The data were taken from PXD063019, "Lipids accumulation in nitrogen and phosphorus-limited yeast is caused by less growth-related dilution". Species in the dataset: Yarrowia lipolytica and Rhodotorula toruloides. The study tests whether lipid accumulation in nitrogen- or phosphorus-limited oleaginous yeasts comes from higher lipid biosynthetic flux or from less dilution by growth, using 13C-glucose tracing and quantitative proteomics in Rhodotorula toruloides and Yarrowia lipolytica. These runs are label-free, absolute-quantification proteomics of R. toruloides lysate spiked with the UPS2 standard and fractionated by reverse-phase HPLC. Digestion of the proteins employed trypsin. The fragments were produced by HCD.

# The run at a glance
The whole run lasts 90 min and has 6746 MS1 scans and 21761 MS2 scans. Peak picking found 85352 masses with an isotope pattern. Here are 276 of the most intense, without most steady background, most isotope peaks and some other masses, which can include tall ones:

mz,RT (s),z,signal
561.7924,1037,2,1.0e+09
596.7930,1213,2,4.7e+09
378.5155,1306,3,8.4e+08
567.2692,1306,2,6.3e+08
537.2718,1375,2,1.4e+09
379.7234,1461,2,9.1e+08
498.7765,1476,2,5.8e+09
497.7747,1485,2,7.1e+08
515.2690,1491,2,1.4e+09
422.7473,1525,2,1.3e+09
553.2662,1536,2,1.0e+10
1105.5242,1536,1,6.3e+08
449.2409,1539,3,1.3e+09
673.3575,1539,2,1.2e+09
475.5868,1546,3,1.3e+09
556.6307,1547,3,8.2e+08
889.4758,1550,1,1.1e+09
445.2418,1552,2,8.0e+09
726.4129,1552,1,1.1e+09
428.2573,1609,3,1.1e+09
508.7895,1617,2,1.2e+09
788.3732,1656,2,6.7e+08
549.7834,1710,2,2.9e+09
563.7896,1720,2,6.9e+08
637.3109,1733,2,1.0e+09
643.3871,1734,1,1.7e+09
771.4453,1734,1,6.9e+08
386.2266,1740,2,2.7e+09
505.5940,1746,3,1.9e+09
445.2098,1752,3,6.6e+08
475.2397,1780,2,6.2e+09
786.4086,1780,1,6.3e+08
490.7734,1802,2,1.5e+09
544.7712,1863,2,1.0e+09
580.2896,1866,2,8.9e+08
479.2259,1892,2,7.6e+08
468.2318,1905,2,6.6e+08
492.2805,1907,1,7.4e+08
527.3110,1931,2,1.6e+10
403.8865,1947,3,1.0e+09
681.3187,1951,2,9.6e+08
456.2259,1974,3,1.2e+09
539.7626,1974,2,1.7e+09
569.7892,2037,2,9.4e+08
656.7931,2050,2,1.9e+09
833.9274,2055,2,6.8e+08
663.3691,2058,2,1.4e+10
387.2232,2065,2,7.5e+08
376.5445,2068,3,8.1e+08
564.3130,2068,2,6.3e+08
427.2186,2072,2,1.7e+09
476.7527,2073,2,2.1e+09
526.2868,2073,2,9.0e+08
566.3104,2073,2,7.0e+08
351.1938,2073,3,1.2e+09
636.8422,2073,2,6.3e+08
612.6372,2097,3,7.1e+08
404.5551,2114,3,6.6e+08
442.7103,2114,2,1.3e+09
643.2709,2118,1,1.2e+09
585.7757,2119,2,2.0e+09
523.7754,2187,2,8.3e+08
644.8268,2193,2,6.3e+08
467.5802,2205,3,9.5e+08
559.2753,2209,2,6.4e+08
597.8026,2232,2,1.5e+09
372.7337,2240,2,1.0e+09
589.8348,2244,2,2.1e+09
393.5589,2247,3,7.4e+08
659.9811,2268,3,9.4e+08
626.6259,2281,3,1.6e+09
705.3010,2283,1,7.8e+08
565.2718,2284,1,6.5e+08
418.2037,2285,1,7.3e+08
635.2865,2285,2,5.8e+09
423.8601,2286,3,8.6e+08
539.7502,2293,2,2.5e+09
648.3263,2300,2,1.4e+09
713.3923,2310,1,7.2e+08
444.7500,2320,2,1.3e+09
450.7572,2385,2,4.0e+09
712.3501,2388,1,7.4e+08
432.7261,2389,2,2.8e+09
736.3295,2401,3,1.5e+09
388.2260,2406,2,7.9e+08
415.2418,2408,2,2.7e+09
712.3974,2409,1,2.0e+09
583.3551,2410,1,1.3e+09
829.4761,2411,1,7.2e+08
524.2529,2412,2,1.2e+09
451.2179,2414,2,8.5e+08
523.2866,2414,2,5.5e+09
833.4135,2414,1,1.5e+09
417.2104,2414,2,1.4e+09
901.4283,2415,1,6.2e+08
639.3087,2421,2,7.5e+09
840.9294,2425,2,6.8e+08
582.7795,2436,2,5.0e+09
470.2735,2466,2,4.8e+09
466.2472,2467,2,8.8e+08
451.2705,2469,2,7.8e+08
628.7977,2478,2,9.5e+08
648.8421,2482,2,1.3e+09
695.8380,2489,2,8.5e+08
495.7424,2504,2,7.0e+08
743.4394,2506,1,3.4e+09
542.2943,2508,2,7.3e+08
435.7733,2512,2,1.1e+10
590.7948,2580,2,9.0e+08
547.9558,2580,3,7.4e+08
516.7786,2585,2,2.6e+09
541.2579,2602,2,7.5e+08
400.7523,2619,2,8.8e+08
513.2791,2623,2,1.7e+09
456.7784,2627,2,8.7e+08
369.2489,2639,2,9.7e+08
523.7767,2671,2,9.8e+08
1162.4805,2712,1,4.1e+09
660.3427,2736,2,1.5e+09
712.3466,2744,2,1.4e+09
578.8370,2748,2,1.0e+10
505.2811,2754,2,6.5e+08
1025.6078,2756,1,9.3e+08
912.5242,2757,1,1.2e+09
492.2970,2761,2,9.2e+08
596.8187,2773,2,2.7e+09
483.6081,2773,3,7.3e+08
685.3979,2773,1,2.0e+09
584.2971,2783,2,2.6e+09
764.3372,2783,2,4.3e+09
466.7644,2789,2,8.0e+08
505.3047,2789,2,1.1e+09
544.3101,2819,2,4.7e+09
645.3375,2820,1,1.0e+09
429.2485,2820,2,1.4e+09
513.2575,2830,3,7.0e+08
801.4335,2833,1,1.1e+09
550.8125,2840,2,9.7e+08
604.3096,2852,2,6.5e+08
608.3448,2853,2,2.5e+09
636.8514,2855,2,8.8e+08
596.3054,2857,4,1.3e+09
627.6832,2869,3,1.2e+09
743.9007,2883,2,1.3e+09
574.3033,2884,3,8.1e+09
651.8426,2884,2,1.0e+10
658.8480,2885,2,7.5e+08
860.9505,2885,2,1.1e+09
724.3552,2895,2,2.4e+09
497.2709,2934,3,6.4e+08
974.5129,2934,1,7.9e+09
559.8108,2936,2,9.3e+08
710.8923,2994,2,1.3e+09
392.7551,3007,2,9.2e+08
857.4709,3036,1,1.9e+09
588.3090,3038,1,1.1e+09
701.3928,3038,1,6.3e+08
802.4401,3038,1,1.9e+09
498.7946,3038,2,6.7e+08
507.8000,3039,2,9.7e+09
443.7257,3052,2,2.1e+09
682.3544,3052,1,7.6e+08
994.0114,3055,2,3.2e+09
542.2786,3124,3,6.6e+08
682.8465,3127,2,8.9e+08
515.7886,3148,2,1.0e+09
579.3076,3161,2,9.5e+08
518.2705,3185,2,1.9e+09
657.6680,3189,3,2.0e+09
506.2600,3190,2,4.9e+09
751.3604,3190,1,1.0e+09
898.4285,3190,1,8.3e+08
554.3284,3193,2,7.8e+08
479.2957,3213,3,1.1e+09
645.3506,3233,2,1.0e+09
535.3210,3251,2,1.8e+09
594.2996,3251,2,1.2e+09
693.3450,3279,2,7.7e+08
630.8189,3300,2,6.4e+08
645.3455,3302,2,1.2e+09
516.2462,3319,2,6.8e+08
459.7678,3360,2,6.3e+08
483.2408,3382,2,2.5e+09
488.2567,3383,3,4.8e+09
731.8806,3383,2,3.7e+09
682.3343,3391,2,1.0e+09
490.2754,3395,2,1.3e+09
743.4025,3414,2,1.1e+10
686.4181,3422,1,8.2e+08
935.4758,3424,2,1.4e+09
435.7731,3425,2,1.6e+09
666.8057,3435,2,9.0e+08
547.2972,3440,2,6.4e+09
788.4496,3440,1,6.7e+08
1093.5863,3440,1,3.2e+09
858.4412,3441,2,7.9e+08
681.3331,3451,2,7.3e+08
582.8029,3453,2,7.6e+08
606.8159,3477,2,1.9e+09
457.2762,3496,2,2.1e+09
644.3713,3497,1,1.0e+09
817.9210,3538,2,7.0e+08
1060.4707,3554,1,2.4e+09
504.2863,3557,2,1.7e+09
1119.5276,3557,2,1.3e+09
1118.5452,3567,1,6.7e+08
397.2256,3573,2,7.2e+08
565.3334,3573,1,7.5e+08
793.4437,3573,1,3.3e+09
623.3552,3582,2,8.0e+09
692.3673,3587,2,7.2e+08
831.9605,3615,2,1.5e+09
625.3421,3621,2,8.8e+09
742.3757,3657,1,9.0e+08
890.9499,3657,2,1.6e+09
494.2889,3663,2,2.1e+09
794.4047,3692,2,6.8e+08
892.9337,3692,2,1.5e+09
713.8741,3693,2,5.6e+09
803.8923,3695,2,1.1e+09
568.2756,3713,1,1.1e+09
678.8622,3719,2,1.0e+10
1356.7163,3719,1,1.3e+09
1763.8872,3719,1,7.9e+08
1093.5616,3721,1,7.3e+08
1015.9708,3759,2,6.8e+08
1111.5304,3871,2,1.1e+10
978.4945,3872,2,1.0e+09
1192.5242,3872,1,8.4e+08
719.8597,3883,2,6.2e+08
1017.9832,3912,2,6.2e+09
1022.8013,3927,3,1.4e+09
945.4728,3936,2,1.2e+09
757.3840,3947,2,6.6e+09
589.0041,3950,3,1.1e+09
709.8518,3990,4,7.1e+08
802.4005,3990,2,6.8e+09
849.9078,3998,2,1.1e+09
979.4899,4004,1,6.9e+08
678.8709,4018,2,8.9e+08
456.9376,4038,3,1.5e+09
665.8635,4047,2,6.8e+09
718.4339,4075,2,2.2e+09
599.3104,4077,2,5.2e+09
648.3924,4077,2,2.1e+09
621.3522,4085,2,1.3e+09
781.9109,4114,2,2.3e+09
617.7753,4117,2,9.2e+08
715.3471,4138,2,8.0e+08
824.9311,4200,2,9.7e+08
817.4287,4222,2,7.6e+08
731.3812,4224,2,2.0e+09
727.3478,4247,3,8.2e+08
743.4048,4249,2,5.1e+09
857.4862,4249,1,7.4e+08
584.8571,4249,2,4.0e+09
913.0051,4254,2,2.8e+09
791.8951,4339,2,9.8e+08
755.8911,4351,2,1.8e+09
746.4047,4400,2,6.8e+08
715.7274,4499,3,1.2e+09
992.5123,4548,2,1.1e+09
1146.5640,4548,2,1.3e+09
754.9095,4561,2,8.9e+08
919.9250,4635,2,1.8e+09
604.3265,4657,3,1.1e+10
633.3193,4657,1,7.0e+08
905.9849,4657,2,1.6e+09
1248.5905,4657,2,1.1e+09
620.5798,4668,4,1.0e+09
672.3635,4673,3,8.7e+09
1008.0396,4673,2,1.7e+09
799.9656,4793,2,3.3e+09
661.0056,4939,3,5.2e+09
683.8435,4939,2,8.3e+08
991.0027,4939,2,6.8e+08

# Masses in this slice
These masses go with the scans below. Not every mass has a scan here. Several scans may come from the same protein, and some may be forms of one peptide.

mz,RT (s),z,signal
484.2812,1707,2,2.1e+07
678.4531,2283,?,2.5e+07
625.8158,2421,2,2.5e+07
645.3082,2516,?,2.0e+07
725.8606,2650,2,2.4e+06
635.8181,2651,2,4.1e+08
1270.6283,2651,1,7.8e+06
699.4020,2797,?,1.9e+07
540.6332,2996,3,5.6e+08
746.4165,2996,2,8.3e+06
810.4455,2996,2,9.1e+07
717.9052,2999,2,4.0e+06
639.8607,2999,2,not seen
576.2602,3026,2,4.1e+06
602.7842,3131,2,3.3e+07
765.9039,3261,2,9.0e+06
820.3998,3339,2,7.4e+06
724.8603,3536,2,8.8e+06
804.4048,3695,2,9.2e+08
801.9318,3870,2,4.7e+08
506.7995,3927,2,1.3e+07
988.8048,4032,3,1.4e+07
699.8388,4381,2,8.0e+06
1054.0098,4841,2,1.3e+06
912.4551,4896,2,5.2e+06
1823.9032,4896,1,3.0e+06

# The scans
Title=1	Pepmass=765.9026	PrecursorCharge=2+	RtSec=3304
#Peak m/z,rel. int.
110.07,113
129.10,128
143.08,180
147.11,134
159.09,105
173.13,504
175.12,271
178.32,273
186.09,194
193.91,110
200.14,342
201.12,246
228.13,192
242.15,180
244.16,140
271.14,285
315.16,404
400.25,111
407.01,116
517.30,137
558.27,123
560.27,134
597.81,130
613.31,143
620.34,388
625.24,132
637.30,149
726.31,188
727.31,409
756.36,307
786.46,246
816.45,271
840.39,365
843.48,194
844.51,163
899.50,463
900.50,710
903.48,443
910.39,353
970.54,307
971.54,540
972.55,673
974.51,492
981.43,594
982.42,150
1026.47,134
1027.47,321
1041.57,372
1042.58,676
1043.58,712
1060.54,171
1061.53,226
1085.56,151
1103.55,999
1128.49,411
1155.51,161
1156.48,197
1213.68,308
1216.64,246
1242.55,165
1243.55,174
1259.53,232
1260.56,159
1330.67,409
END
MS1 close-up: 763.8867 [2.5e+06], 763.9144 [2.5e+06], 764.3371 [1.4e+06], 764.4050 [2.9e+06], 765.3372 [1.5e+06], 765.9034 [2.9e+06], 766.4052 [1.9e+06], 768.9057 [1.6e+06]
Labelled peaks: 147.11: y1; 517.30: y4; 816.45: y7; 903.48: y8; 974.51: y9; 1103.55: y10; 1216.64: y11; 1330.67: y12; 201.12: b2; 315.16: b3; 129.10: y1-H2O; 173.13: a2
Rank 1: TVNIEASGEIQELK
Reliability: very strong
Source protein: histidine kinase (FGENESH: predicted gene_12.203, A0A0K3CNB3)
Further peaks fit a co-eluting peptide: GGAMGLAAGGAGAVALQR (2+, m/z 764.41): 175.12: y1; 186.09: b3; 558.27: b7; 899.50: y10; 970.54: y11; 1041.57: y12

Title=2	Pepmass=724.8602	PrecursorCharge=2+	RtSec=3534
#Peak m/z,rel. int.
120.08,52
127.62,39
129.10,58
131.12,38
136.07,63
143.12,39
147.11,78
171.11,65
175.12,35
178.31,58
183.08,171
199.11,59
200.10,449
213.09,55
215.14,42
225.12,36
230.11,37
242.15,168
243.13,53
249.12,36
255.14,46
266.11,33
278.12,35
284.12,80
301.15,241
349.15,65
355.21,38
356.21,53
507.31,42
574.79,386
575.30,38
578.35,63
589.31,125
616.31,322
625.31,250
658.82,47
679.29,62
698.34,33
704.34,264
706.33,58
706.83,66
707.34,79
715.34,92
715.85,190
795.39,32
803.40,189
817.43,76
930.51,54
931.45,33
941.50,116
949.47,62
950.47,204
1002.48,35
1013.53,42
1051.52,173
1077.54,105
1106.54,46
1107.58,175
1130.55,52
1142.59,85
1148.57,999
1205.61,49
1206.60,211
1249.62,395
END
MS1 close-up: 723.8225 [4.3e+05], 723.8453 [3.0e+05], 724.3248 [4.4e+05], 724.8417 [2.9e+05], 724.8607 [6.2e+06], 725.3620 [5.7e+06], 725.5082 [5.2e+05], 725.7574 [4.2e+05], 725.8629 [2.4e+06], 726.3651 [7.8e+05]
Labelled peaks: 147.11: y1; 589.31: y5; 704.34: y6; 803.40: y7; 950.47: y8; 1051.52: y9; 1148.57: y10; 574.79: y10++; 1249.62: y11; 625.31: y11++; 200.10: b2; 301.15: b3; 129.10: y1-H2O; 1130.55: y10-H2O; 616.31: y11-H2O++; 183.08: b2-NH3; 284.12: b3-NH3; 715.85: precursor-H2O++; 171.11: internal TP-CO; 199.11: internal TP; 230.11: internal QT; 249.12: internal TF; 120.08: immonium F
Rank 1: AQTPTFVDWNAAK
Reliability: very strong
Source protein: assimilatory sulfite reductase (NADPH) (AAT19DRAFT_10374, A0A2T0A0H7)

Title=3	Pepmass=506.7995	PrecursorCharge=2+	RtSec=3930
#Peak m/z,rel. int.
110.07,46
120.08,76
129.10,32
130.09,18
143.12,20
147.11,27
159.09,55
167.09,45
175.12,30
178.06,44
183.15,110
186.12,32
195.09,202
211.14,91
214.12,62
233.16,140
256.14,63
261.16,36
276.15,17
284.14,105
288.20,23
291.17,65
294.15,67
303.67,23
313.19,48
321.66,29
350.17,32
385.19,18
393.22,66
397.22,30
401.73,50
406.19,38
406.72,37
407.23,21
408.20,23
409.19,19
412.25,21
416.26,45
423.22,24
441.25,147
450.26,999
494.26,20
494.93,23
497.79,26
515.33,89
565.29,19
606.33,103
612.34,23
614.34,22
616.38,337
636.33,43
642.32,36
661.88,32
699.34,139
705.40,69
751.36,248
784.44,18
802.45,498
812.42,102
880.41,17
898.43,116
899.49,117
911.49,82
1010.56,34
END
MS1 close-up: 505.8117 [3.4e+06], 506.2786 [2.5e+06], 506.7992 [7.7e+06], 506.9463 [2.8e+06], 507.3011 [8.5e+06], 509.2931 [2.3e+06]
Labelled peaks: 175.12: y1; 288.20: y2; 416.26: y3; 515.33: y4; 616.38: y5; 802.45: y6; 401.73: y6++; 450.26: y7++; 211.14: b2; 397.22: b3; 784.44: y6-H2O; 393.22: y6-NH3++; 441.25: y7-H2O++; 183.15: a2; 497.79: precursor-H2O++; 256.14: internal PW-CO; 284.14: internal PW; 385.19: internal PWT; 159.09: immonium W
Rank 1: LPWTVQLR
Reliability: very strong
Source protein: Copper transport protein (AAT19DRAFT_12877, A0A2T0ACX0)
Further peaks fit a co-eluting peptide: GHVNVVVIGHVDSGK (3+, m/z 506.28): 147.11: y1; 195.09: b2; 291.17: y3; 294.15: b3; 406.19: y4; 408.20: b4; 606.33: b6; 642.32: y6; 699.34: y7; 705.40: b7; 812.42: y8; 911.49: y9; 1010.56: y10

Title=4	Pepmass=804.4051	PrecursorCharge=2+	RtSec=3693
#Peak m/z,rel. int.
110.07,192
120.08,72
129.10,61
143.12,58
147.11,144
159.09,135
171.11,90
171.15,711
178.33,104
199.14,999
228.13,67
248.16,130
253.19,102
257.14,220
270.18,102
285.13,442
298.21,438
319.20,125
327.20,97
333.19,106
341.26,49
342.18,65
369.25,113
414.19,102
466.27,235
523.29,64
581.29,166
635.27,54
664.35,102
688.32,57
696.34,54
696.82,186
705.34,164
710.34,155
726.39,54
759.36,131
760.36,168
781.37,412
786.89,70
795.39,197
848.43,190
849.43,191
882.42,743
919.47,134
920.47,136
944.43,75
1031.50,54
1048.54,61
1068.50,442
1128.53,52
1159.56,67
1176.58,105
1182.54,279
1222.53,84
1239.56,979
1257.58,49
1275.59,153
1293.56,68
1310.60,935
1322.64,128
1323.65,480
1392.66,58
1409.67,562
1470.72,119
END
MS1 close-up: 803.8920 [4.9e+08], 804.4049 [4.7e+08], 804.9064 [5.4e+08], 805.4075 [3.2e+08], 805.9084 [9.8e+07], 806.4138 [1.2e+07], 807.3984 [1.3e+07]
Labelled peaks: 147.11: y1; 248.16: y2; 319.20: y3; 466.27: y4; 581.29: y5; 710.34: y6; 781.37: y7; 882.42: y8; 1068.50: y9; 1182.54: y10; 1239.56: y11; 1310.60: y12; 1409.67: y13; 705.34: y13++; 199.14: b2; 298.21: b3; 369.25: b4; 726.39: b7; 129.10: y1-H2O; 1222.53: y11-NH3; 1293.56: y12-NH3; 696.34: y13-H2O++; 696.82: y13-NH3++; 523.29: b6-NH3; 171.15: a2; 341.26: a4; 795.39: precursor-H2O++; 143.12: internal VA-CO; 171.11: internal VA; 228.13: internal VAG; 270.18: internal VVA; 327.20: internal VVAG; 342.18: internal VAGN; 120.08: immonium F; 159.09: immonium W
Rank 1: VVVAGNWTAEDFATK
Reliability: very strong
Source protein: assimilatory sulfite reductase (NADPH) (AAT19DRAFT_10374, A0A2T0A0H7)
Further peaks fit a co-eluting peptide: HFFQQAPSPSFWK (2+, m/z 803.89): 285.13: b2; 333.19: y2; 664.35: y5; 688.32: b5; 759.36: b6; 848.43: y7; 919.47: y8; 1322.64: y11

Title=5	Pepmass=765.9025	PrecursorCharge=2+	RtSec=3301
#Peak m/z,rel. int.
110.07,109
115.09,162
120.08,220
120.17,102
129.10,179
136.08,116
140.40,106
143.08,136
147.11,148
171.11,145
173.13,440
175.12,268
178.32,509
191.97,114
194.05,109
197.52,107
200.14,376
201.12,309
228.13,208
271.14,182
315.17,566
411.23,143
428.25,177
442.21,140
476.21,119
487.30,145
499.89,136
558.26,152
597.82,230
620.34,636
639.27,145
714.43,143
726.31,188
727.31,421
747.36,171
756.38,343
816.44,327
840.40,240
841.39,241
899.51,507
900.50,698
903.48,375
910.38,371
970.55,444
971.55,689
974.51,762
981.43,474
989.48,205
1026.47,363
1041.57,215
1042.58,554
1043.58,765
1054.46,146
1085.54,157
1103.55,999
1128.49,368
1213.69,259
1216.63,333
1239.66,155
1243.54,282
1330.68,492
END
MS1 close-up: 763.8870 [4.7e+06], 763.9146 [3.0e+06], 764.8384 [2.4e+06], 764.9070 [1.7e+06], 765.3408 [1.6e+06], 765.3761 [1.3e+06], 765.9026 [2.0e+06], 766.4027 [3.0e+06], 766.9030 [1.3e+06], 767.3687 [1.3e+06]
Same precursor as scan 1 and at about the same time. Shared peaks include that scan's b3, y1, y7, y8, y9, y10, y11 and y12.
Labelled peaks: 147.11: y1; 816.44: y7; 903.48: y8; 974.51: y9; 1103.55: y10; 1216.63: y11; 1330.68: y12; 201.12: b2; 315.17: b3; 428.25: b4; 129.10: y1-H2O; 1085.54: y10-H2O; 411.23: b4-NH3; 173.13: a2
Rank 1: TVNIEASGEIQELK
Reliability: very strong
Source protein: histidine kinase (FGENESH: predicted gene_12.203, A0A0K3CNB3)
Further peaks fit a co-eluting peptide: GGAMGLAAGGAGAVALQR (2+, m/z 764.41): 175.12: y1; 487.30: y4; 558.26: b7; 899.51: y10; 1041.57: y12

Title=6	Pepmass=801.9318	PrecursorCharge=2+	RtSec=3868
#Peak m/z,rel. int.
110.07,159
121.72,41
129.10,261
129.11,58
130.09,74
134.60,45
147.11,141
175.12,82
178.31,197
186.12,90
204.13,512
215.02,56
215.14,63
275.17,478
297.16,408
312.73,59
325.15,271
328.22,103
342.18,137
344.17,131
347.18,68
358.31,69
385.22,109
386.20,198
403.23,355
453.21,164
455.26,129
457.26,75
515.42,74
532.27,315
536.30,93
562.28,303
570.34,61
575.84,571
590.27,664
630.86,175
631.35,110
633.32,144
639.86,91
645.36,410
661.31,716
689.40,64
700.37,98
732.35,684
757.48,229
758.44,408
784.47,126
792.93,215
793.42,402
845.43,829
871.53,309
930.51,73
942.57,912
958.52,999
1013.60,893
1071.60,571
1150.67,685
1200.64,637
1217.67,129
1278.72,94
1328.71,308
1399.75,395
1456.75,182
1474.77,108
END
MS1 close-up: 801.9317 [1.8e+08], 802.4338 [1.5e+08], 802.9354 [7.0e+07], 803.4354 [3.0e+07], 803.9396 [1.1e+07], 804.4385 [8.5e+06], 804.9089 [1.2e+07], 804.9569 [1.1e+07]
Labelled peaks: 147.11: y1; 204.13: y2; 275.17: y3; 403.23: y4; 532.27: y5; 645.36: y6; 758.44: y7; 871.53: y8; 942.57: y9; 1013.60: y10; 1150.67: y11; 575.84: y11++; 1278.72: y12; 639.86: y12++; 689.40: y13++; 325.15: b4; 453.21: b5; 590.27: b6; 661.31: b7; 732.35: b8; 845.43: b9; 958.52: b10; 1071.60: b11; 536.30: b11++; 1200.64: b12; 1328.71: b13; 1399.75: b14; 700.37: b14++; 1456.75: b15; 129.10: y1-H2O; 130.09: y1-NH3; 186.12: y2-H2O; 385.22: y4-H2O; 386.20: y4-NH3; 630.86: y12-H2O++; 631.35: y12-NH3++; 297.16: a4; 562.28: a6; 930.51: a10; 792.93: precursor-H2O++; 793.42: precursor-NH3++; 342.18: internal GGVQ; 110.07: immonium H
Rank 1: (pyro)-QGGVQHAALLLEQAGK
Reliability: very strong
Source protein: assimilatory sulfite reductase (NADPH) (AAT19DRAFT_10374, A0A2T0A0H7)

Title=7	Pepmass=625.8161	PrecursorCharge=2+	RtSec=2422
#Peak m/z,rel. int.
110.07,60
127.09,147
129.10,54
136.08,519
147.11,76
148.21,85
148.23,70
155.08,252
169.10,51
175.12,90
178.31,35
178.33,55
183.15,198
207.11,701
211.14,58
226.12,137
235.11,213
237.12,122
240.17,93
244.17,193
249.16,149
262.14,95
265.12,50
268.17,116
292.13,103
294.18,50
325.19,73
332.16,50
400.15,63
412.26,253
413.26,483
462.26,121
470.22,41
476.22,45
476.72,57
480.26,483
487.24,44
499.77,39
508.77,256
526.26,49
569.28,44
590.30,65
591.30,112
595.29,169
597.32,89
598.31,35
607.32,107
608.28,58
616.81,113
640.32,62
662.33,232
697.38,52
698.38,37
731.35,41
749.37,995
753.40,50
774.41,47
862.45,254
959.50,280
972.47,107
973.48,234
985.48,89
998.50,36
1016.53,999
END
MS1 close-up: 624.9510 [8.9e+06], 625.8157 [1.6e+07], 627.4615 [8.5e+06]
Labelled peaks: 147.11: y1; 262.14: y2; 462.26: y4; 591.30: y5; 662.33: y6; 749.37: y7; 862.45: y8; 959.50: y9; 480.26: y9++; 1016.53: y10; 508.77: y10++; 590.30: y11++; 235.11: b2; 292.13: b3; 129.10: y1-H2O; 731.35: y7-H2O; 972.47: b10-NH3; 207.11: a2; 616.81: precursor-H2O++; 127.09: internal GP-CO; 155.08: internal GP; 183.15: internal PI-CO; 211.14: internal PI; 268.17: internal GPI; 136.08: immonium Y
Rank 1: AYGPISAQ(deam)TVDK
Reliability: very strong
Source protein: assimilatory sulfite reductase (NADPH) (AAT19DRAFT_10374, A0A2T0A0H7)

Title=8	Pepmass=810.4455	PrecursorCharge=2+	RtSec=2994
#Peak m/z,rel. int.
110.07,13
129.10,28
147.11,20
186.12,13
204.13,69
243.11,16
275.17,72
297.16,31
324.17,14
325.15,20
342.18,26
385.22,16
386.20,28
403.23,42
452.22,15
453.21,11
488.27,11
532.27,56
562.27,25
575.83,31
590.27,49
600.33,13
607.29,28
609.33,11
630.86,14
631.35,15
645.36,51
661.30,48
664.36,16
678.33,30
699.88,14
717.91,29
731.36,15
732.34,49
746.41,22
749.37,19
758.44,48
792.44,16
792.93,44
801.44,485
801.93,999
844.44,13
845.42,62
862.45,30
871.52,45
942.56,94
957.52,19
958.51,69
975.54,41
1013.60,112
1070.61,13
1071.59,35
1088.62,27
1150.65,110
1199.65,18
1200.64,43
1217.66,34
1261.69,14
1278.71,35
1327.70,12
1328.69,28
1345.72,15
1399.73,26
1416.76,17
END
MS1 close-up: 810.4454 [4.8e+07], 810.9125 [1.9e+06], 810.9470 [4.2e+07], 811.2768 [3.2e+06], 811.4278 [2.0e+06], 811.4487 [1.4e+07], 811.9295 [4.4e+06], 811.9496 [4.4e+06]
Against scan 6, this peptide measures about 17.03 Da heavier. The peaks in common include that scan's y6, y7, y8, y9, y10, y11, y11++ and y12. Shifted by that mass: scan 6's b4 to 342.18, b6 to 607.29, b7 to 678.33, b8 to 749.37, b9 to 862.45.
Labelled peaks: 147.11: y1; 204.13: y2; 275.17: y3; 403.23: y4; 532.27: y5; 645.36: y6; 758.44: y7; 871.52: y8; 942.56: y9; 1013.60: y10; 1150.65: y11; 575.83: y11++; 1278.71: y12; 717.91: y14++; 746.41: y15++; 243.11: b3; 342.18: b4; 607.29: b6; 678.33: b7; 749.37: b8; 862.45: b9; 975.54: b10; 488.27: b10++; 1088.62: b11; 1217.66: b12; 609.33: b12++; 1345.72: b13; 1416.76: b14; 129.10: y1-H2O; 186.12: y2-H2O; 385.22: y4-H2O; 386.20: y4-NH3; 1261.69: y12-NH3; 630.86: y12-H2O++; 631.35: y12-NH3++; 324.17: b4-H2O; 325.15: b4-NH3; 452.22: b5-H2O; 453.21: b5-NH3; 590.27: b6-NH3; 661.30: b7-NH3; 731.36: b8-H2O; 732.34: b8-NH3; 844.44: b9-H2O; 845.42: b9-NH3; 957.52: b10-H2O; 958.51: b10-NH3; 1070.61: b11-H2O; 1071.59: b11-NH3; 1199.65: b12-H2O; 1200.64: b12-NH3; 600.33: b12-H2O++; 1327.70: b13-H2O; 1328.69: b13-NH3; 664.36: b13-H2O++; 1399.73: b14-NH3; 699.88: b14-H2O++; 801.44: precursor-H2O++; 801.93: precursor-NH3++; 110.07: immonium H
Rank 1: QGGVQHAALLLEQAGK
Reliability: very strong
Source protein: assimilatory sulfite reductase (NADPH) (AAT19DRAFT_10374, A0A2T0A0H7)

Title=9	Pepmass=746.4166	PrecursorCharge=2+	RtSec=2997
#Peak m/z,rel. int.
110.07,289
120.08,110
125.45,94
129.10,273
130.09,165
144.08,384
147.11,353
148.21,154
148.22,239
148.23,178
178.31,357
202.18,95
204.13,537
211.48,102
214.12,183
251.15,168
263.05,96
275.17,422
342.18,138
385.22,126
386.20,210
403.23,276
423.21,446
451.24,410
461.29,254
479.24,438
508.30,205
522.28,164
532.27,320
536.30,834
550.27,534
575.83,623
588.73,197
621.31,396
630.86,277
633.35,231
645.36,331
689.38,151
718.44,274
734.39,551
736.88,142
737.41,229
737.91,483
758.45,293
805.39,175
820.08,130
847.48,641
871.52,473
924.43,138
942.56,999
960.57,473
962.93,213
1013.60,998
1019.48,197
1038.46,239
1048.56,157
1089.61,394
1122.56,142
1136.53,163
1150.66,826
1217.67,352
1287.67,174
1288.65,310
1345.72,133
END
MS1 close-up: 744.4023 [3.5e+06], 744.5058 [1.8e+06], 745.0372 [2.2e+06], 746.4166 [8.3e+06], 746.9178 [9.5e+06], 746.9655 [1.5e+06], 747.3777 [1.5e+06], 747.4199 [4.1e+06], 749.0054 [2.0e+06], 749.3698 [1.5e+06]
Compared with scan 8, this peptide measures about 128.06 Da lighter. The two peak together, so the shorter may have broken off the longer in the ion source. Recurring here: that scan's y5, y6, y7, y8, y9, y10, y11 and y11++. Shifted by that mass: scan 8's b4 to 214.12 (b3 here), b6 to 479.24 (b5 here), b7 to 550.27 (b6 here), b8 to 621.31 (b7 here), b9 to 734.39 (b8 here).
Labelled peaks: 147.11: y1; 204.13: y2; 275.17: y3; 403.23: y4; 532.27: y5; 645.36: y6; 758.45: y7; 871.52: y8; 942.56: y9; 1013.60: y10; 1150.66: y11; 575.83: y11++; 214.12: b3; 342.18: b4; 479.24: b5; 550.27: b6; 621.31: b7; 734.39: b8; 847.48: b9; 960.57: b10; 1089.61: b11; 1217.67: b12; 1345.72: b14; 129.10: y1-H2O; 130.09: y1-NH3; 385.22: y4-H2O; 386.20: y4-NH3; 630.86: y12-H2O++; 536.30: b11-H2O++; 451.24: a5; 522.28: a6; 737.41: precursor-H2O++; 737.91: precursor-NH3++; 110.07: immonium H
Rank 1: GGVQHAALLLEQAGK
Reliability: very strong
Source protein: assimilatory sulfite reductase (NADPH) (AAT19DRAFT_10374, A0A2T0A0H7)

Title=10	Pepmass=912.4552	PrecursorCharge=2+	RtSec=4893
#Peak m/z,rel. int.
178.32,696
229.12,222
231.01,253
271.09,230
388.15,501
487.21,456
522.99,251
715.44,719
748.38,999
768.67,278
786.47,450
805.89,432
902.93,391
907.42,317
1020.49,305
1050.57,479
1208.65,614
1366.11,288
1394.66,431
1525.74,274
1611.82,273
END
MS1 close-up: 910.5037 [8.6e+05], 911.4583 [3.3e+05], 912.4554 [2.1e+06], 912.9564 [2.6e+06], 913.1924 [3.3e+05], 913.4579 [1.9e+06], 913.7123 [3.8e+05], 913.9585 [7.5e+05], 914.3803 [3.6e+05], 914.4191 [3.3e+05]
Labelled peaks: 715.44: y7; 786.47: y8; 1050.57: y10; 1208.65: y12; 388.15: b3; 487.21: b4
Rank 1: (pyro)-QFEVEGTTYAPTGSLLK
Reliability: strong
Source protein: Calcium-transporting ATPase (AAT19DRAFT_15156, A0A2T0A6F2)

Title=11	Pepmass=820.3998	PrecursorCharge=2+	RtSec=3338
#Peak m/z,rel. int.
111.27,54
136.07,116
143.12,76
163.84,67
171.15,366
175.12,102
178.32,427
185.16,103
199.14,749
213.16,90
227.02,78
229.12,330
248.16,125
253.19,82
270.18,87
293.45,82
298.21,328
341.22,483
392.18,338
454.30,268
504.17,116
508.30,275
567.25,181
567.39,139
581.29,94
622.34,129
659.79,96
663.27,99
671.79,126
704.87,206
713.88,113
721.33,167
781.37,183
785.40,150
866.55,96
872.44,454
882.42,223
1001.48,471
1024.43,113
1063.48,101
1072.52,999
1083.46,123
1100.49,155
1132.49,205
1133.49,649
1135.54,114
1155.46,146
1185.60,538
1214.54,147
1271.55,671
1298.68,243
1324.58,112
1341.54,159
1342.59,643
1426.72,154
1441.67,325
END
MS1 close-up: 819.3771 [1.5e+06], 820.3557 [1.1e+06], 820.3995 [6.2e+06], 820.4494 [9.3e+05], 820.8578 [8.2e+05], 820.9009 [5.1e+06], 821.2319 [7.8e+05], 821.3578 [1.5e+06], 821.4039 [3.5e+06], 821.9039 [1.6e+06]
Compared with scan 4, the neutral mass is about 31.99 Da heavier. The peaks in common include scan 4's b2, b3, y2, y5, y7 and y8. Moved by the same mass: scan 4's y9 to 1100.49, y10 to 1214.54, y11 to 1271.55, y12 to 1342.59, y13 to 1441.67.
Labelled peaks: 248.16: y2; 581.29: y5; 781.37: y7; 882.42: y8; 1100.49: y9; 1214.54: y10; 1271.55: y11; 1342.59: y12; 671.79: y12++; 1441.67: y13; 721.33: y13++; 199.14: b2; 298.21: b3; 1083.46: y9-NH3; 1324.58: y12-H2O; 663.27: y12-NH3++; 171.15: a2; 270.18: internal VVA
Rank 1: VVVAGNW(diox)TAEDFATK
Reliability: strong
Source protein: assimilatory sulfite reductase (NADPH) (AAT19DRAFT_10374, A0A2T0A0H7)

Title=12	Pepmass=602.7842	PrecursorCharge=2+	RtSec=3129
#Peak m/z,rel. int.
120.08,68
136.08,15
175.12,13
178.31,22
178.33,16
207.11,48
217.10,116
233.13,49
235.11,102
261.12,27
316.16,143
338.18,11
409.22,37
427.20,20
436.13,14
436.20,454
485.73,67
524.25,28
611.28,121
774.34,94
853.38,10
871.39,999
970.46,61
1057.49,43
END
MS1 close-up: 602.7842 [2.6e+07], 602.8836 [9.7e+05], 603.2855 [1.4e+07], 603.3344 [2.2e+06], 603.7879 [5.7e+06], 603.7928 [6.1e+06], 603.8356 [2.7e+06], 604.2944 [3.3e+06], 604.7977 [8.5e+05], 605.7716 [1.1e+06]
Labelled peaks: 175.12: y1; 338.18: y2; 409.22: y3; 524.25: y4; 611.28: y5; 774.34: y6; 871.39: y7; 436.20: y7++; 970.46: y8; 485.73: y8++; 1057.49: y9; 235.11: b2; 853.38: y7-H2O; 427.20: y7-H2O++; 217.10: b2-H2O; 316.16: b3-H2O; 207.11: a2; 233.13: internal PY-CO; 261.12: internal PY; 120.08: immonium F; 136.08: immonium Y
Rank 1: FSVPYSDAYR
Reliability: very strong
Source protein: Uncharacterized protein (FGENESH: predicted gene_9.29, A0A0K3CJJ2)

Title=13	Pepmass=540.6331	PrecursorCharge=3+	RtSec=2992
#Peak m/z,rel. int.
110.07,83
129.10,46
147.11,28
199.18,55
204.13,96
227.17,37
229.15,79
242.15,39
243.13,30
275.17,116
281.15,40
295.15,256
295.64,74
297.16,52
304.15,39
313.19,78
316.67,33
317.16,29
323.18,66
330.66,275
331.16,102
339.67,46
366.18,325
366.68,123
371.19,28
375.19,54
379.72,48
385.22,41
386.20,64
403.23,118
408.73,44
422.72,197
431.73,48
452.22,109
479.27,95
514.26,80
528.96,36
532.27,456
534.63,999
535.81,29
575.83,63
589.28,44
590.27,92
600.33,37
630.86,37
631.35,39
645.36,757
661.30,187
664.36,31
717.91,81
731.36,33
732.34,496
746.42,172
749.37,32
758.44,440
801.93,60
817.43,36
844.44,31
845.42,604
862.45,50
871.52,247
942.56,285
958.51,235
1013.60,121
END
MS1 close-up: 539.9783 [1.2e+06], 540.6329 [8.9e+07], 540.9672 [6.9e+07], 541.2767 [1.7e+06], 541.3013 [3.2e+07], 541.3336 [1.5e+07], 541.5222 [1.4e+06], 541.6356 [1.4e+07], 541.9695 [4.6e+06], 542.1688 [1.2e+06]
The same neutral mass as scan 8, in a different charge state and at about the same time. The peaks in common include that scan's y6, y7, y8, y9, y10, y11++, y14++ and y15++.
Labelled peaks: 147.11: y1; 204.13: y2; 275.17: y3; 403.23: y4; 532.27: y5; 645.36: y6; 323.18: y6++; 758.44: y7; 379.72: y7++; 871.52: y8; 942.56: y9; 1013.60: y10; 575.83: y11++; 717.91: y14++; 746.42: y15++; 304.15: b6++; 339.67: b7++; 749.37: b8; 375.19: b8++; 862.45: b9; 431.73: b9++; 129.10: y1-H2O; 385.22: y4-H2O; 386.20: y4-NH3; 514.26: y5-H2O; 630.86: y12-H2O++; 631.35: y12-NH3++; 452.22: b5-H2O; 589.28: b6-H2O; 590.27: b6-NH3; 295.15: b6-H2O++; 295.64: b6-NH3++; 661.30: b7-NH3; 330.66: b7-H2O++; 331.16: b7-NH3++; 731.36: b8-H2O; 732.34: b8-NH3; 366.18: b8-H2O++; 366.68: b8-NH3++; 844.44: b9-H2O; 845.42: b9-NH3; 422.72: b9-H2O++; 958.51: b10-NH3; 479.27: b10-H2O++; 535.81: b11-H2O++; 600.33: b12-H2O++; 664.36: b13-H2O++; 534.63: precursor-H2O+++; 199.18: internal LL-CO; 227.17: internal LL; 243.13: internal LE; 371.19: internal LEQ; 110.07: immonium H
Rank 1: QGGVQHAALLLEQAGK
Reliability: very strong
Source protein: assimilatory sulfite reductase (NADPH) (AAT19DRAFT_10374, A0A2T0A0H7)

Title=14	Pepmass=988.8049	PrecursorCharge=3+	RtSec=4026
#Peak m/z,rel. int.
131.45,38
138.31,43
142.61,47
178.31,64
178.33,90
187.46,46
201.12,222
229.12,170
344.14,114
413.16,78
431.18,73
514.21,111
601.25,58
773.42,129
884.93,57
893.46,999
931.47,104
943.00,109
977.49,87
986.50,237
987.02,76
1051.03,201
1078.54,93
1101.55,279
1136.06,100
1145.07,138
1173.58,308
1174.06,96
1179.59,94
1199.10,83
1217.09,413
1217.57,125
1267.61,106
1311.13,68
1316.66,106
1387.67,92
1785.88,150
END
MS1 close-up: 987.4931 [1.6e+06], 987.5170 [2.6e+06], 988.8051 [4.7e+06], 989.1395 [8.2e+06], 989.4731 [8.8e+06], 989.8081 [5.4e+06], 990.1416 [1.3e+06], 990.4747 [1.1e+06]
Labelled peaks: 773.42: y8; 931.47: y10; 1078.54: y11; 1179.59: y12; 1316.66: y13; 1387.67: y14; 1785.88: y18; 893.46: y18++; 943.00: y19++; 986.50: y20++; 1051.03: y21++; 1101.55: y22++; 1145.07: y23++; 1173.58: y24++; 1217.09: y25++; 1267.61: y26++; 1311.13: y27++; 229.12: b2; 344.14: b3; 431.18: b4; 884.93: y18-NH3++; 977.49: y20-H2O++; 1136.06: y23-H2O++; 413.16: b4-H2O; 514.21: b5-H2O; 601.25: b6-H2O; 201.12: a2
Rank 1: DLDSTSGSTESVPSTLAHTFSAPNTGVSAK
Reliability: very strong
Source protein: assimilatory sulfite reductase (NADPH) (AAT19DRAFT_10374, A0A2T0A0H7)

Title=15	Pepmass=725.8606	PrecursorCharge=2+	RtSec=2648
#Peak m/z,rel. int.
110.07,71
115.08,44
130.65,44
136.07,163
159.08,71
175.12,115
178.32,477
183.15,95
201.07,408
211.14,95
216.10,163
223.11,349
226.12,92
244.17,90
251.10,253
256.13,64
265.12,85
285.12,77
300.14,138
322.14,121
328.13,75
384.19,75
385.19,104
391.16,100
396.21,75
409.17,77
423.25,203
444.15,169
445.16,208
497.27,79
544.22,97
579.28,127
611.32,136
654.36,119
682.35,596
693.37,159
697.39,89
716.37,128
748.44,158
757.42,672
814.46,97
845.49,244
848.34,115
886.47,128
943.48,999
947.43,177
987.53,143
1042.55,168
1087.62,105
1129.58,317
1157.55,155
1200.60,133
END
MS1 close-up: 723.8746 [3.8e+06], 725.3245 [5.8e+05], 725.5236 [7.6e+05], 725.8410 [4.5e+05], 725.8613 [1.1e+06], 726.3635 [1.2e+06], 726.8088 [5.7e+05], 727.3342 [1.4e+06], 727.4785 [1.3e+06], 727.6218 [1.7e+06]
Labelled peaks: 175.12: y1; 757.42: y7; 886.47: y8; 943.48: y9; 1042.55: y10; 1129.58: y11; 682.35: y13++; 251.10: b2; 322.14: b3; 409.17: b4; 391.16: b4-H2O; 223.11: a2; 159.08: internal AS; 136.07: immonium Y
Rank 1: SYASVGEPTEAALR
Reliability: very strong
Source protein: Calcium-transporting ATPase (AAT19DRAFT_15156, A0A2T0A6F2)

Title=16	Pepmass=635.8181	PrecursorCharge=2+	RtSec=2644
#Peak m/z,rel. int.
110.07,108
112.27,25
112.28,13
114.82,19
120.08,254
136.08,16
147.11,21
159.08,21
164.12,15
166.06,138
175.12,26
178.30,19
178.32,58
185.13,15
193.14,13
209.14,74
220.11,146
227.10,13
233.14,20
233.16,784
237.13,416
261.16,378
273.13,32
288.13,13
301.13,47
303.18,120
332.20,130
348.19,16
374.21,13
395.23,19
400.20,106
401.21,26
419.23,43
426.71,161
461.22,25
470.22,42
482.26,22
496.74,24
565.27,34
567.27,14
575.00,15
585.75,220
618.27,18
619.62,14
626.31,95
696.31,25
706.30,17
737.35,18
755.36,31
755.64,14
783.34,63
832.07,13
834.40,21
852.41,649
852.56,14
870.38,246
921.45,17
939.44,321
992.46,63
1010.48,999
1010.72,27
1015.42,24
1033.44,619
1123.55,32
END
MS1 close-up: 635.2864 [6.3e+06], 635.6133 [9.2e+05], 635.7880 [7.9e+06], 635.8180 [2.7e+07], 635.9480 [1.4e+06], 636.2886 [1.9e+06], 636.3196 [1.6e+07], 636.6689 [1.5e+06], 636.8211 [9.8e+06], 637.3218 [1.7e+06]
Labelled peaks: 147.11: y1; 395.23: y3; 482.26: y4; 626.31: y6; 755.36: y7; 852.41: y8; 426.71: y8++; 939.44: y9; 470.22: y9++; 1010.48: y10; 1123.55: y11; 261.16: b2; 332.20: b3; 419.23: b4; 737.35: y7-H2O; 834.40: y8-H2O; 461.22: y9-H2O++; 992.46: y10-H2O; 496.74: y10-H2O++; 233.16: a2; 159.08: internal AS; 185.13: internal IA; 227.10: internal PE; 120.08: immonium F
Rank 1: FIASPEGSSTFK
Reliability: very strong
Source protein: assimilatory sulfite reductase (NADPH) (AAT19DRAFT_10374, A0A2T0A0H7)
Further peaks fit a co-eluting peptide: VHYSSMFDAGR (2+, m/z 635.29): 175.12: y1; 237.13: b2; 303.18: y3; 400.20: b3; 565.27: y5; 696.31: y6; 783.34: y7; 870.38: y8; 1033.44: y9

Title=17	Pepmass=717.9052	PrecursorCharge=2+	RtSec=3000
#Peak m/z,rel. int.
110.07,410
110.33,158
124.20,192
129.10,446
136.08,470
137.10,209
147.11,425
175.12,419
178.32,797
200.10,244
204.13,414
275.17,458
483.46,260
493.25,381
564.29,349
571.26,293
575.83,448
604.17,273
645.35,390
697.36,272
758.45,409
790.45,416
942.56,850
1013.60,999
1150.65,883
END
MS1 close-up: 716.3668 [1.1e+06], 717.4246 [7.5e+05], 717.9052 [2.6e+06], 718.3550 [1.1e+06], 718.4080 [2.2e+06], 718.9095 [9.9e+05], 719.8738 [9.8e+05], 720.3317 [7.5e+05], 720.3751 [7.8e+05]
Compared with scan 9, this peptide measures about 57.02 Da lighter. Shared peaks include scan 9's y1, y2, y3, y6, y9, y10, y11 and y11++. Moved by the same mass: that scan's b6 to 493.25 (b5 here), b7 to 564.29 (b6 here), b9 to 790.45 (b8 here).
Labelled peaks: 147.11: y1; 204.13: y2; 275.17: y3; 645.35: y6; 942.56: y9; 1013.60: y10; 1150.65: y11; 575.83: y11++; 493.25: b5; 564.29: b6; 790.45: b8; 129.10: a2; 200.10: internal QA; 110.07: immonium H
Rank 1: GVQHAALLLEQAGK
Reliability: very strong
Source protein: assimilatory sulfite reductase (NADPH) (AAT19DRAFT_10374, A0A2T0A0H7)

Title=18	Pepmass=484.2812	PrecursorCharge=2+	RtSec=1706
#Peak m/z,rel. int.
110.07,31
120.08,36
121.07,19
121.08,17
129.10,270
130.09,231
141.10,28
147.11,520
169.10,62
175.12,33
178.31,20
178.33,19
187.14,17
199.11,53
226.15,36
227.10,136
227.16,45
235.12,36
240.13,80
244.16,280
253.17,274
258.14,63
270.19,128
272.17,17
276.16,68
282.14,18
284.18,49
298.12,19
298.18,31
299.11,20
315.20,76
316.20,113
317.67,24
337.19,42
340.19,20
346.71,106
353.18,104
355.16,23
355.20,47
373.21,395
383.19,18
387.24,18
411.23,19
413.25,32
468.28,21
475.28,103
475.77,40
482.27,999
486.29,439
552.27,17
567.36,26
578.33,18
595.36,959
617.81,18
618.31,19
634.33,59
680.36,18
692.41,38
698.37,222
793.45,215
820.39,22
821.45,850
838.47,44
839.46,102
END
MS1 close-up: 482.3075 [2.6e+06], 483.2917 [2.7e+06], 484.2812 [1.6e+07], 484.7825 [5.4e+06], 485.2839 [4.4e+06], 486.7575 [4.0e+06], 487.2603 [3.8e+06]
Labelled peaks: 147.11: y1; 276.16: y2; 373.21: y3; 486.29: y4; 698.37: y6; 270.19: b2; 482.27: b4; 595.36: b5; 298.18: b5++; 692.41: b6; 346.71: b6++; 821.45: b7; 411.23: b7++; 129.10: y1-H2O; 130.09: y1-NH3; 258.14: y2-H2O; 355.20: y3-H2O; 468.28: y4-H2O; 680.36: y6-H2O; 253.17: b2-NH3; 578.33: b5-NH3; 567.36: a5; 793.45: a7; 475.28: precursor-H2O++; 475.77: precursor-NH3++; 199.11: internal PE-CO; 227.10: internal PE; 552.27: internal PDLPE
Rank 1: LRPDLPEK
Reliability: very strong
Source protein: assimilatory sulfite reductase (NADPH) (AAT19DRAFT_10374, A0A2T0A0H7)

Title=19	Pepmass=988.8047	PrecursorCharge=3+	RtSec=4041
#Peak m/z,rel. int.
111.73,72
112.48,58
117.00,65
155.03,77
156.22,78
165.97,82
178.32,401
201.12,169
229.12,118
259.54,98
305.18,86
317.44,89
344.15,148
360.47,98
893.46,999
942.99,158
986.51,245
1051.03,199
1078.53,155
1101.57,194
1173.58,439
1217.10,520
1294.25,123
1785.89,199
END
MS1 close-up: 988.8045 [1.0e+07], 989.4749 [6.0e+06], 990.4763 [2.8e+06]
The same precursor as scan 14 and at about the same time. Shared peaks include that scan's y18, y18++, y19++, y20++, y21++, y22++, y24++ and y25++.
Labelled peaks: 305.18: y3; 1078.53: y11; 1785.89: y18; 893.46: y18++; 942.99: y19++; 986.51: y20++; 1051.03: y21++; 1101.57: y22++; 1173.58: y24++; 1217.10: y25++; 229.12: b2; 344.15: b3; 201.12: a2
Rank 1: DLDSTSGSTESVPSTLAHTFSAPNTGVSAK
Reliability: strong
Source protein: assimilatory sulfite reductase (NADPH) (AAT19DRAFT_10374, A0A2T0A0H7)

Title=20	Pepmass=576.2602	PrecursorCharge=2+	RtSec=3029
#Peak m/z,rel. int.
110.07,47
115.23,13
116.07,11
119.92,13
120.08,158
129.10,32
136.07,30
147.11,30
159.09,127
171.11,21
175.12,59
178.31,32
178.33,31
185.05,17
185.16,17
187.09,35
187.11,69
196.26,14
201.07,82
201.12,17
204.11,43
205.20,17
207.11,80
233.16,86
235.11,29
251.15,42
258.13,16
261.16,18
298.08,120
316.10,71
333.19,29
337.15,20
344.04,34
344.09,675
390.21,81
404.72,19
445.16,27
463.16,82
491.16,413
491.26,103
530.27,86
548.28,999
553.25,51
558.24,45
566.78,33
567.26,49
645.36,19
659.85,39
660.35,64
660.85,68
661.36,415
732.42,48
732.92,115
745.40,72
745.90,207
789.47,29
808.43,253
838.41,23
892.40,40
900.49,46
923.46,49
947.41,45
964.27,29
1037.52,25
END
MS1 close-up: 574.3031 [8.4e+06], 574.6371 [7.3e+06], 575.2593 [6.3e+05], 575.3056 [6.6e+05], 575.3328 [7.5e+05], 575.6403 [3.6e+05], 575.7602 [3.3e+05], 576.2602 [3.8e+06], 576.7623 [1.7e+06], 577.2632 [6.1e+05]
Labelled peaks: 175.12: y1; 333.19: y3; 390.21: y4; 491.26: y5; 548.28: y6; 661.36: y7; 808.43: y8; 404.72: y8++; 923.46: y9; 344.09: b2; 491.16: b3; 530.27: y6-H2O; 201.07: a1; 316.10: a2; 463.16: a3; 567.26: precursor-H2O++; 171.11: internal IG; 233.16: internal FI-CO; 261.16: internal FI; 120.08: immonium F
Rank 1: C(nem)DFIGTGASR
Reliability: very strong
Source protein: Calcium-transporting ATPase (AAT19DRAFT_15156, A0A2T0A6F2)

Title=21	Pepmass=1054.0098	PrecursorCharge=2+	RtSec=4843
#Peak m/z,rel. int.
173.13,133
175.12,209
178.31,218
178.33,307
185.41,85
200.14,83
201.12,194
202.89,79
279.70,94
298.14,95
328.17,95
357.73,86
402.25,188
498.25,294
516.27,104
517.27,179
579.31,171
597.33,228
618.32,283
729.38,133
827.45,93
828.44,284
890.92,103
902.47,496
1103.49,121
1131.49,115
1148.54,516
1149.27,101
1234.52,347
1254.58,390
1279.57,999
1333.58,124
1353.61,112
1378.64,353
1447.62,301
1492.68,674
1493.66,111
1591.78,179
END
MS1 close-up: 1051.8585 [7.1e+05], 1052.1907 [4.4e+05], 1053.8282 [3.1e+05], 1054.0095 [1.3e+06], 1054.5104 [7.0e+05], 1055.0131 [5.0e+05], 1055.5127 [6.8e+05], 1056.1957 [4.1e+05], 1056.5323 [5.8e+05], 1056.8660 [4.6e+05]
Labelled peaks: 175.12: y1; 402.25: y3; 517.27: y4; 618.32: y5; 902.47: y8; 201.12: b2; 516.27: b5; 729.38: b7; 828.44: b8; 827.45: y7-H2O; 498.25: b5-H2O; 597.33: b6-H2O; 173.13: a2
Rank 1: SLVDTVNVM(ox)C(nem)GNLTDQVR with an M+2 precursor
Reliability: very strong
Source protein: histidine kinase (FGENESH: predicted gene_12.203, A0A0K3CNB3)

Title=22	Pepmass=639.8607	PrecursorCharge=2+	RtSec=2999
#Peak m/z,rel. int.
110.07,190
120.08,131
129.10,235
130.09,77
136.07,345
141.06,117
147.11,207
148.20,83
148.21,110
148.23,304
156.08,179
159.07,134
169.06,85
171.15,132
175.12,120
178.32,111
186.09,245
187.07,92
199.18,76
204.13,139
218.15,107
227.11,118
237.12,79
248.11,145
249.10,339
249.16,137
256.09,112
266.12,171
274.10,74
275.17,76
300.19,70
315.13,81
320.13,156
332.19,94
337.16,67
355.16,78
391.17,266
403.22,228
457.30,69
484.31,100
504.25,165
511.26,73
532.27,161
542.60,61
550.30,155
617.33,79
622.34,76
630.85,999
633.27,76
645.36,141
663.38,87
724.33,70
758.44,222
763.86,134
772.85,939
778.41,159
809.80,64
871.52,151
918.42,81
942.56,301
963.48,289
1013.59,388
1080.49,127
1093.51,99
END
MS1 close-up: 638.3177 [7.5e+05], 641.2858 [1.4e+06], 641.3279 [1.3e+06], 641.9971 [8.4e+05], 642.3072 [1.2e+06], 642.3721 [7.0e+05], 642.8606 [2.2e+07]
Relative to scan 17, this peptide measures about 156.09 Da lighter. Recurring here: scan 17's y1, y2, y3, y6, y9 and y10. Moved by the same mass: that scan's b5 to 337.16 (b3 here).
Labelled peaks: 147.11: y1; 204.13: y2; 275.17: y3; 403.22: y4; 532.27: y5; 645.36: y6; 758.44: y7; 871.52: y8; 942.56: y9; 1013.59: y10; 266.12: b2; 337.16: b3; 129.10: y1-H2O; 130.09: y1-NH3; 248.11: b2-H2O; 249.10: b2-NH3; 320.13: b3-NH3; 391.17: b4-NH3; 504.25: b5-NH3; 617.33: b6-NH3; 630.85: precursor-H2O++; 110.07: immonium H
Rank 1: QHAALLLEQAGK
Reliability: very strong
Source protein: assimilatory sulfite reductase (NADPH) (AAT19DRAFT_10374, A0A2T0A0H7)

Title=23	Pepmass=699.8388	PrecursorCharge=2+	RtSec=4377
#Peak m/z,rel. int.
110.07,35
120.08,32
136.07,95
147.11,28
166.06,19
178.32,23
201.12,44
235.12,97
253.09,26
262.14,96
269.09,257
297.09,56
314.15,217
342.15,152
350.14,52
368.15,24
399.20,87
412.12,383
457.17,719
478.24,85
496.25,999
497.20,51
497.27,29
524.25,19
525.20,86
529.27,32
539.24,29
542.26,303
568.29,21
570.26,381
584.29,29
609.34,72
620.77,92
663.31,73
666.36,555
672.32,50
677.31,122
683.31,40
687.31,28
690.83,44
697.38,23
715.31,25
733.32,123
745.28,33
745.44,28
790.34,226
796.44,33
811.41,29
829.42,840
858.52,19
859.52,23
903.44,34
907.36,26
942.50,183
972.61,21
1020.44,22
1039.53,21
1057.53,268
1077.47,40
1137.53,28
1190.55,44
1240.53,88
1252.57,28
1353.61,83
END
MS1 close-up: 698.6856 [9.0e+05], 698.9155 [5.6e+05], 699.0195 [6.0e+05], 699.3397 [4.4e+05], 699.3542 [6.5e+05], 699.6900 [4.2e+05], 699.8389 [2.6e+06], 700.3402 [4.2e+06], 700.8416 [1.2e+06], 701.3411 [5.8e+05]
Labelled peaks: 147.11: y1; 262.14: y2; 399.20: y3; 496.25: y4; 609.34: y5; 666.36: y6; 829.42: y7; 942.50: y8; 1057.53: y9; 529.27: y9++; 342.15: b2; 457.17: b3; 570.26: b4; 733.32: b5; 790.34: b6; 1137.53: b9; 1252.57: b10; 478.24: y4-H2O; 811.41: y7-H2O; 1039.53: y9-H2O; 715.31: b5-H2O; 314.15: a2; 542.26: a4; 690.83: precursor-H2O++; 235.12: internal PH; 253.09: internal HD; 350.14: internal PHD; 110.07: immonium H; 136.07: immonium Y
Rank 1: C(nem)IDIYGLPHDK
Reliability: very strong
Source protein: RHTO0S03e06018g1_1 (RHTO0S_03e06018g, A0A061AKV2)

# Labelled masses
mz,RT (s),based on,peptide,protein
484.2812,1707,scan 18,LRPDLPEK,assimilatory sulfite reductase (NADPH) (A0A2T0A0H7)
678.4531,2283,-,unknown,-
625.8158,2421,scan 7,AYGPISAQ(deam)TVDK,assimilatory sulfite reductase (NADPH) (A0A2T0A0H7)
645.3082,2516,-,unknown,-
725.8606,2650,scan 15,SYASVGEPTEAALR,Calcium-transporting ATPase (A0A2T0A6F2)
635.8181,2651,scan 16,FIASPEGSSTFK,assimilatory sulfite reductase (NADPH) (A0A2T0A0H7)
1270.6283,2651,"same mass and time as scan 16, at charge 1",FIASPEGSSTFK,assimilatory sulfite reductase (NADPH) (A0A2T0A0H7)
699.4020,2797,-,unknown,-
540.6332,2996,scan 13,QGGVQHAALLLEQAGK,assimilatory sulfite reductase (NADPH) (A0A2T0A0H7)
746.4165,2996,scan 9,GGVQHAALLLEQAGK,assimilatory sulfite reductase (NADPH) (A0A2T0A0H7)
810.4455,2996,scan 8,QGGVQHAALLLEQAGK,assimilatory sulfite reductase (NADPH) (A0A2T0A0H7)
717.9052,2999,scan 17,GVQHAALLLEQAGK,assimilatory sulfite reductase (NADPH) (A0A2T0A0H7)
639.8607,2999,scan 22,QHAALLLEQAGK,assimilatory sulfite reductase (NADPH) (A0A2T0A0H7)
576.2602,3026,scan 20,C(nem)DFIGTGASR,Calcium-transporting ATPase (A0A2T0A6F2)
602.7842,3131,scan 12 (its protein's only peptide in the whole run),FSVPYSDAYR,Uncharacterized protein (A0A0K3CJJ2) (rests on one peptide)
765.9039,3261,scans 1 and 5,TVNIEASGEIQELK,histidine kinase (A0A0K3CNB3)
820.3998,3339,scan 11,VVVAGNW(diox)TAEDFATK,assimilatory sulfite reductase (NADPH) (A0A2T0A0H7)
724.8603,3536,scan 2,AQTPTFVDWNAAK,assimilatory sulfite reductase (NADPH) (A0A2T0A0H7)
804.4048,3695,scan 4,VVVAGNWTAEDFATK,assimilatory sulfite reductase (NADPH) (A0A2T0A0H7)
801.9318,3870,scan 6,(pyro)-QGGVQHAALLLEQAGK,assimilatory sulfite reductase (NADPH) (A0A2T0A0H7)
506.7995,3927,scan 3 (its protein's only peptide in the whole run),LPWTVQLR,Copper transport protein (A0A2T0ACX0) (rests on one peptide)
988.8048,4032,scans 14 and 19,DLDSTSGSTESVPSTLAHTFSAPNTGVSAK,assimilatory sulfite reductase (NADPH) (A0A2T0A0H7)
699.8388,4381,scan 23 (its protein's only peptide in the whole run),C(nem)IDIYGLPHDK,RHTO0S03e06018g1_1 (A0A061AKV2) (rests on one peptide)
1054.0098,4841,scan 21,SLVDTVNVM(ox)C(nem)GNLTDQVR with an M+2 precursor,histidine kinase (A0A0K3CNB3)
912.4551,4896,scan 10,(pyro)-QFEVEGTTYAPTGSLLK,Calcium-transporting ATPase (A0A2T0A6F2)
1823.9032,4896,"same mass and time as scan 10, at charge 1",(pyro)-QFEVEGTTYAPTGSLLK,Calcium-transporting ATPase (A0A2T0A6F2)

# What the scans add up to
- Scans 1, 5 and 21: 2 peptides of histidine kinase (FGENESH: predicted gene_12.203, A0A0K3CNB3). These scans cover residues 468-481 and 618-635 of its 1301 residues.
- Scans 2, 4, 6, 7, 8, 9, 11, 13, 14, 16, 17, 18, 19 and 22: 10 peptides of assimilatory sulfite reductase (NADPH) (AAT19DRAFT_10374, A0A2T0A0H7). These scans cover residues 406-435, 445-460, 490-501, 505-519, 582-594, 691-698 and 818-829 of its 1427 residues.
- Scans 10, 15 and 20: 3 peptides of Calcium-transporting ATPase (AAT19DRAFT_15156, A0A2T0A6F2). These scans cover residues 374-390, 429-442 and 519-528 of its 994 residues.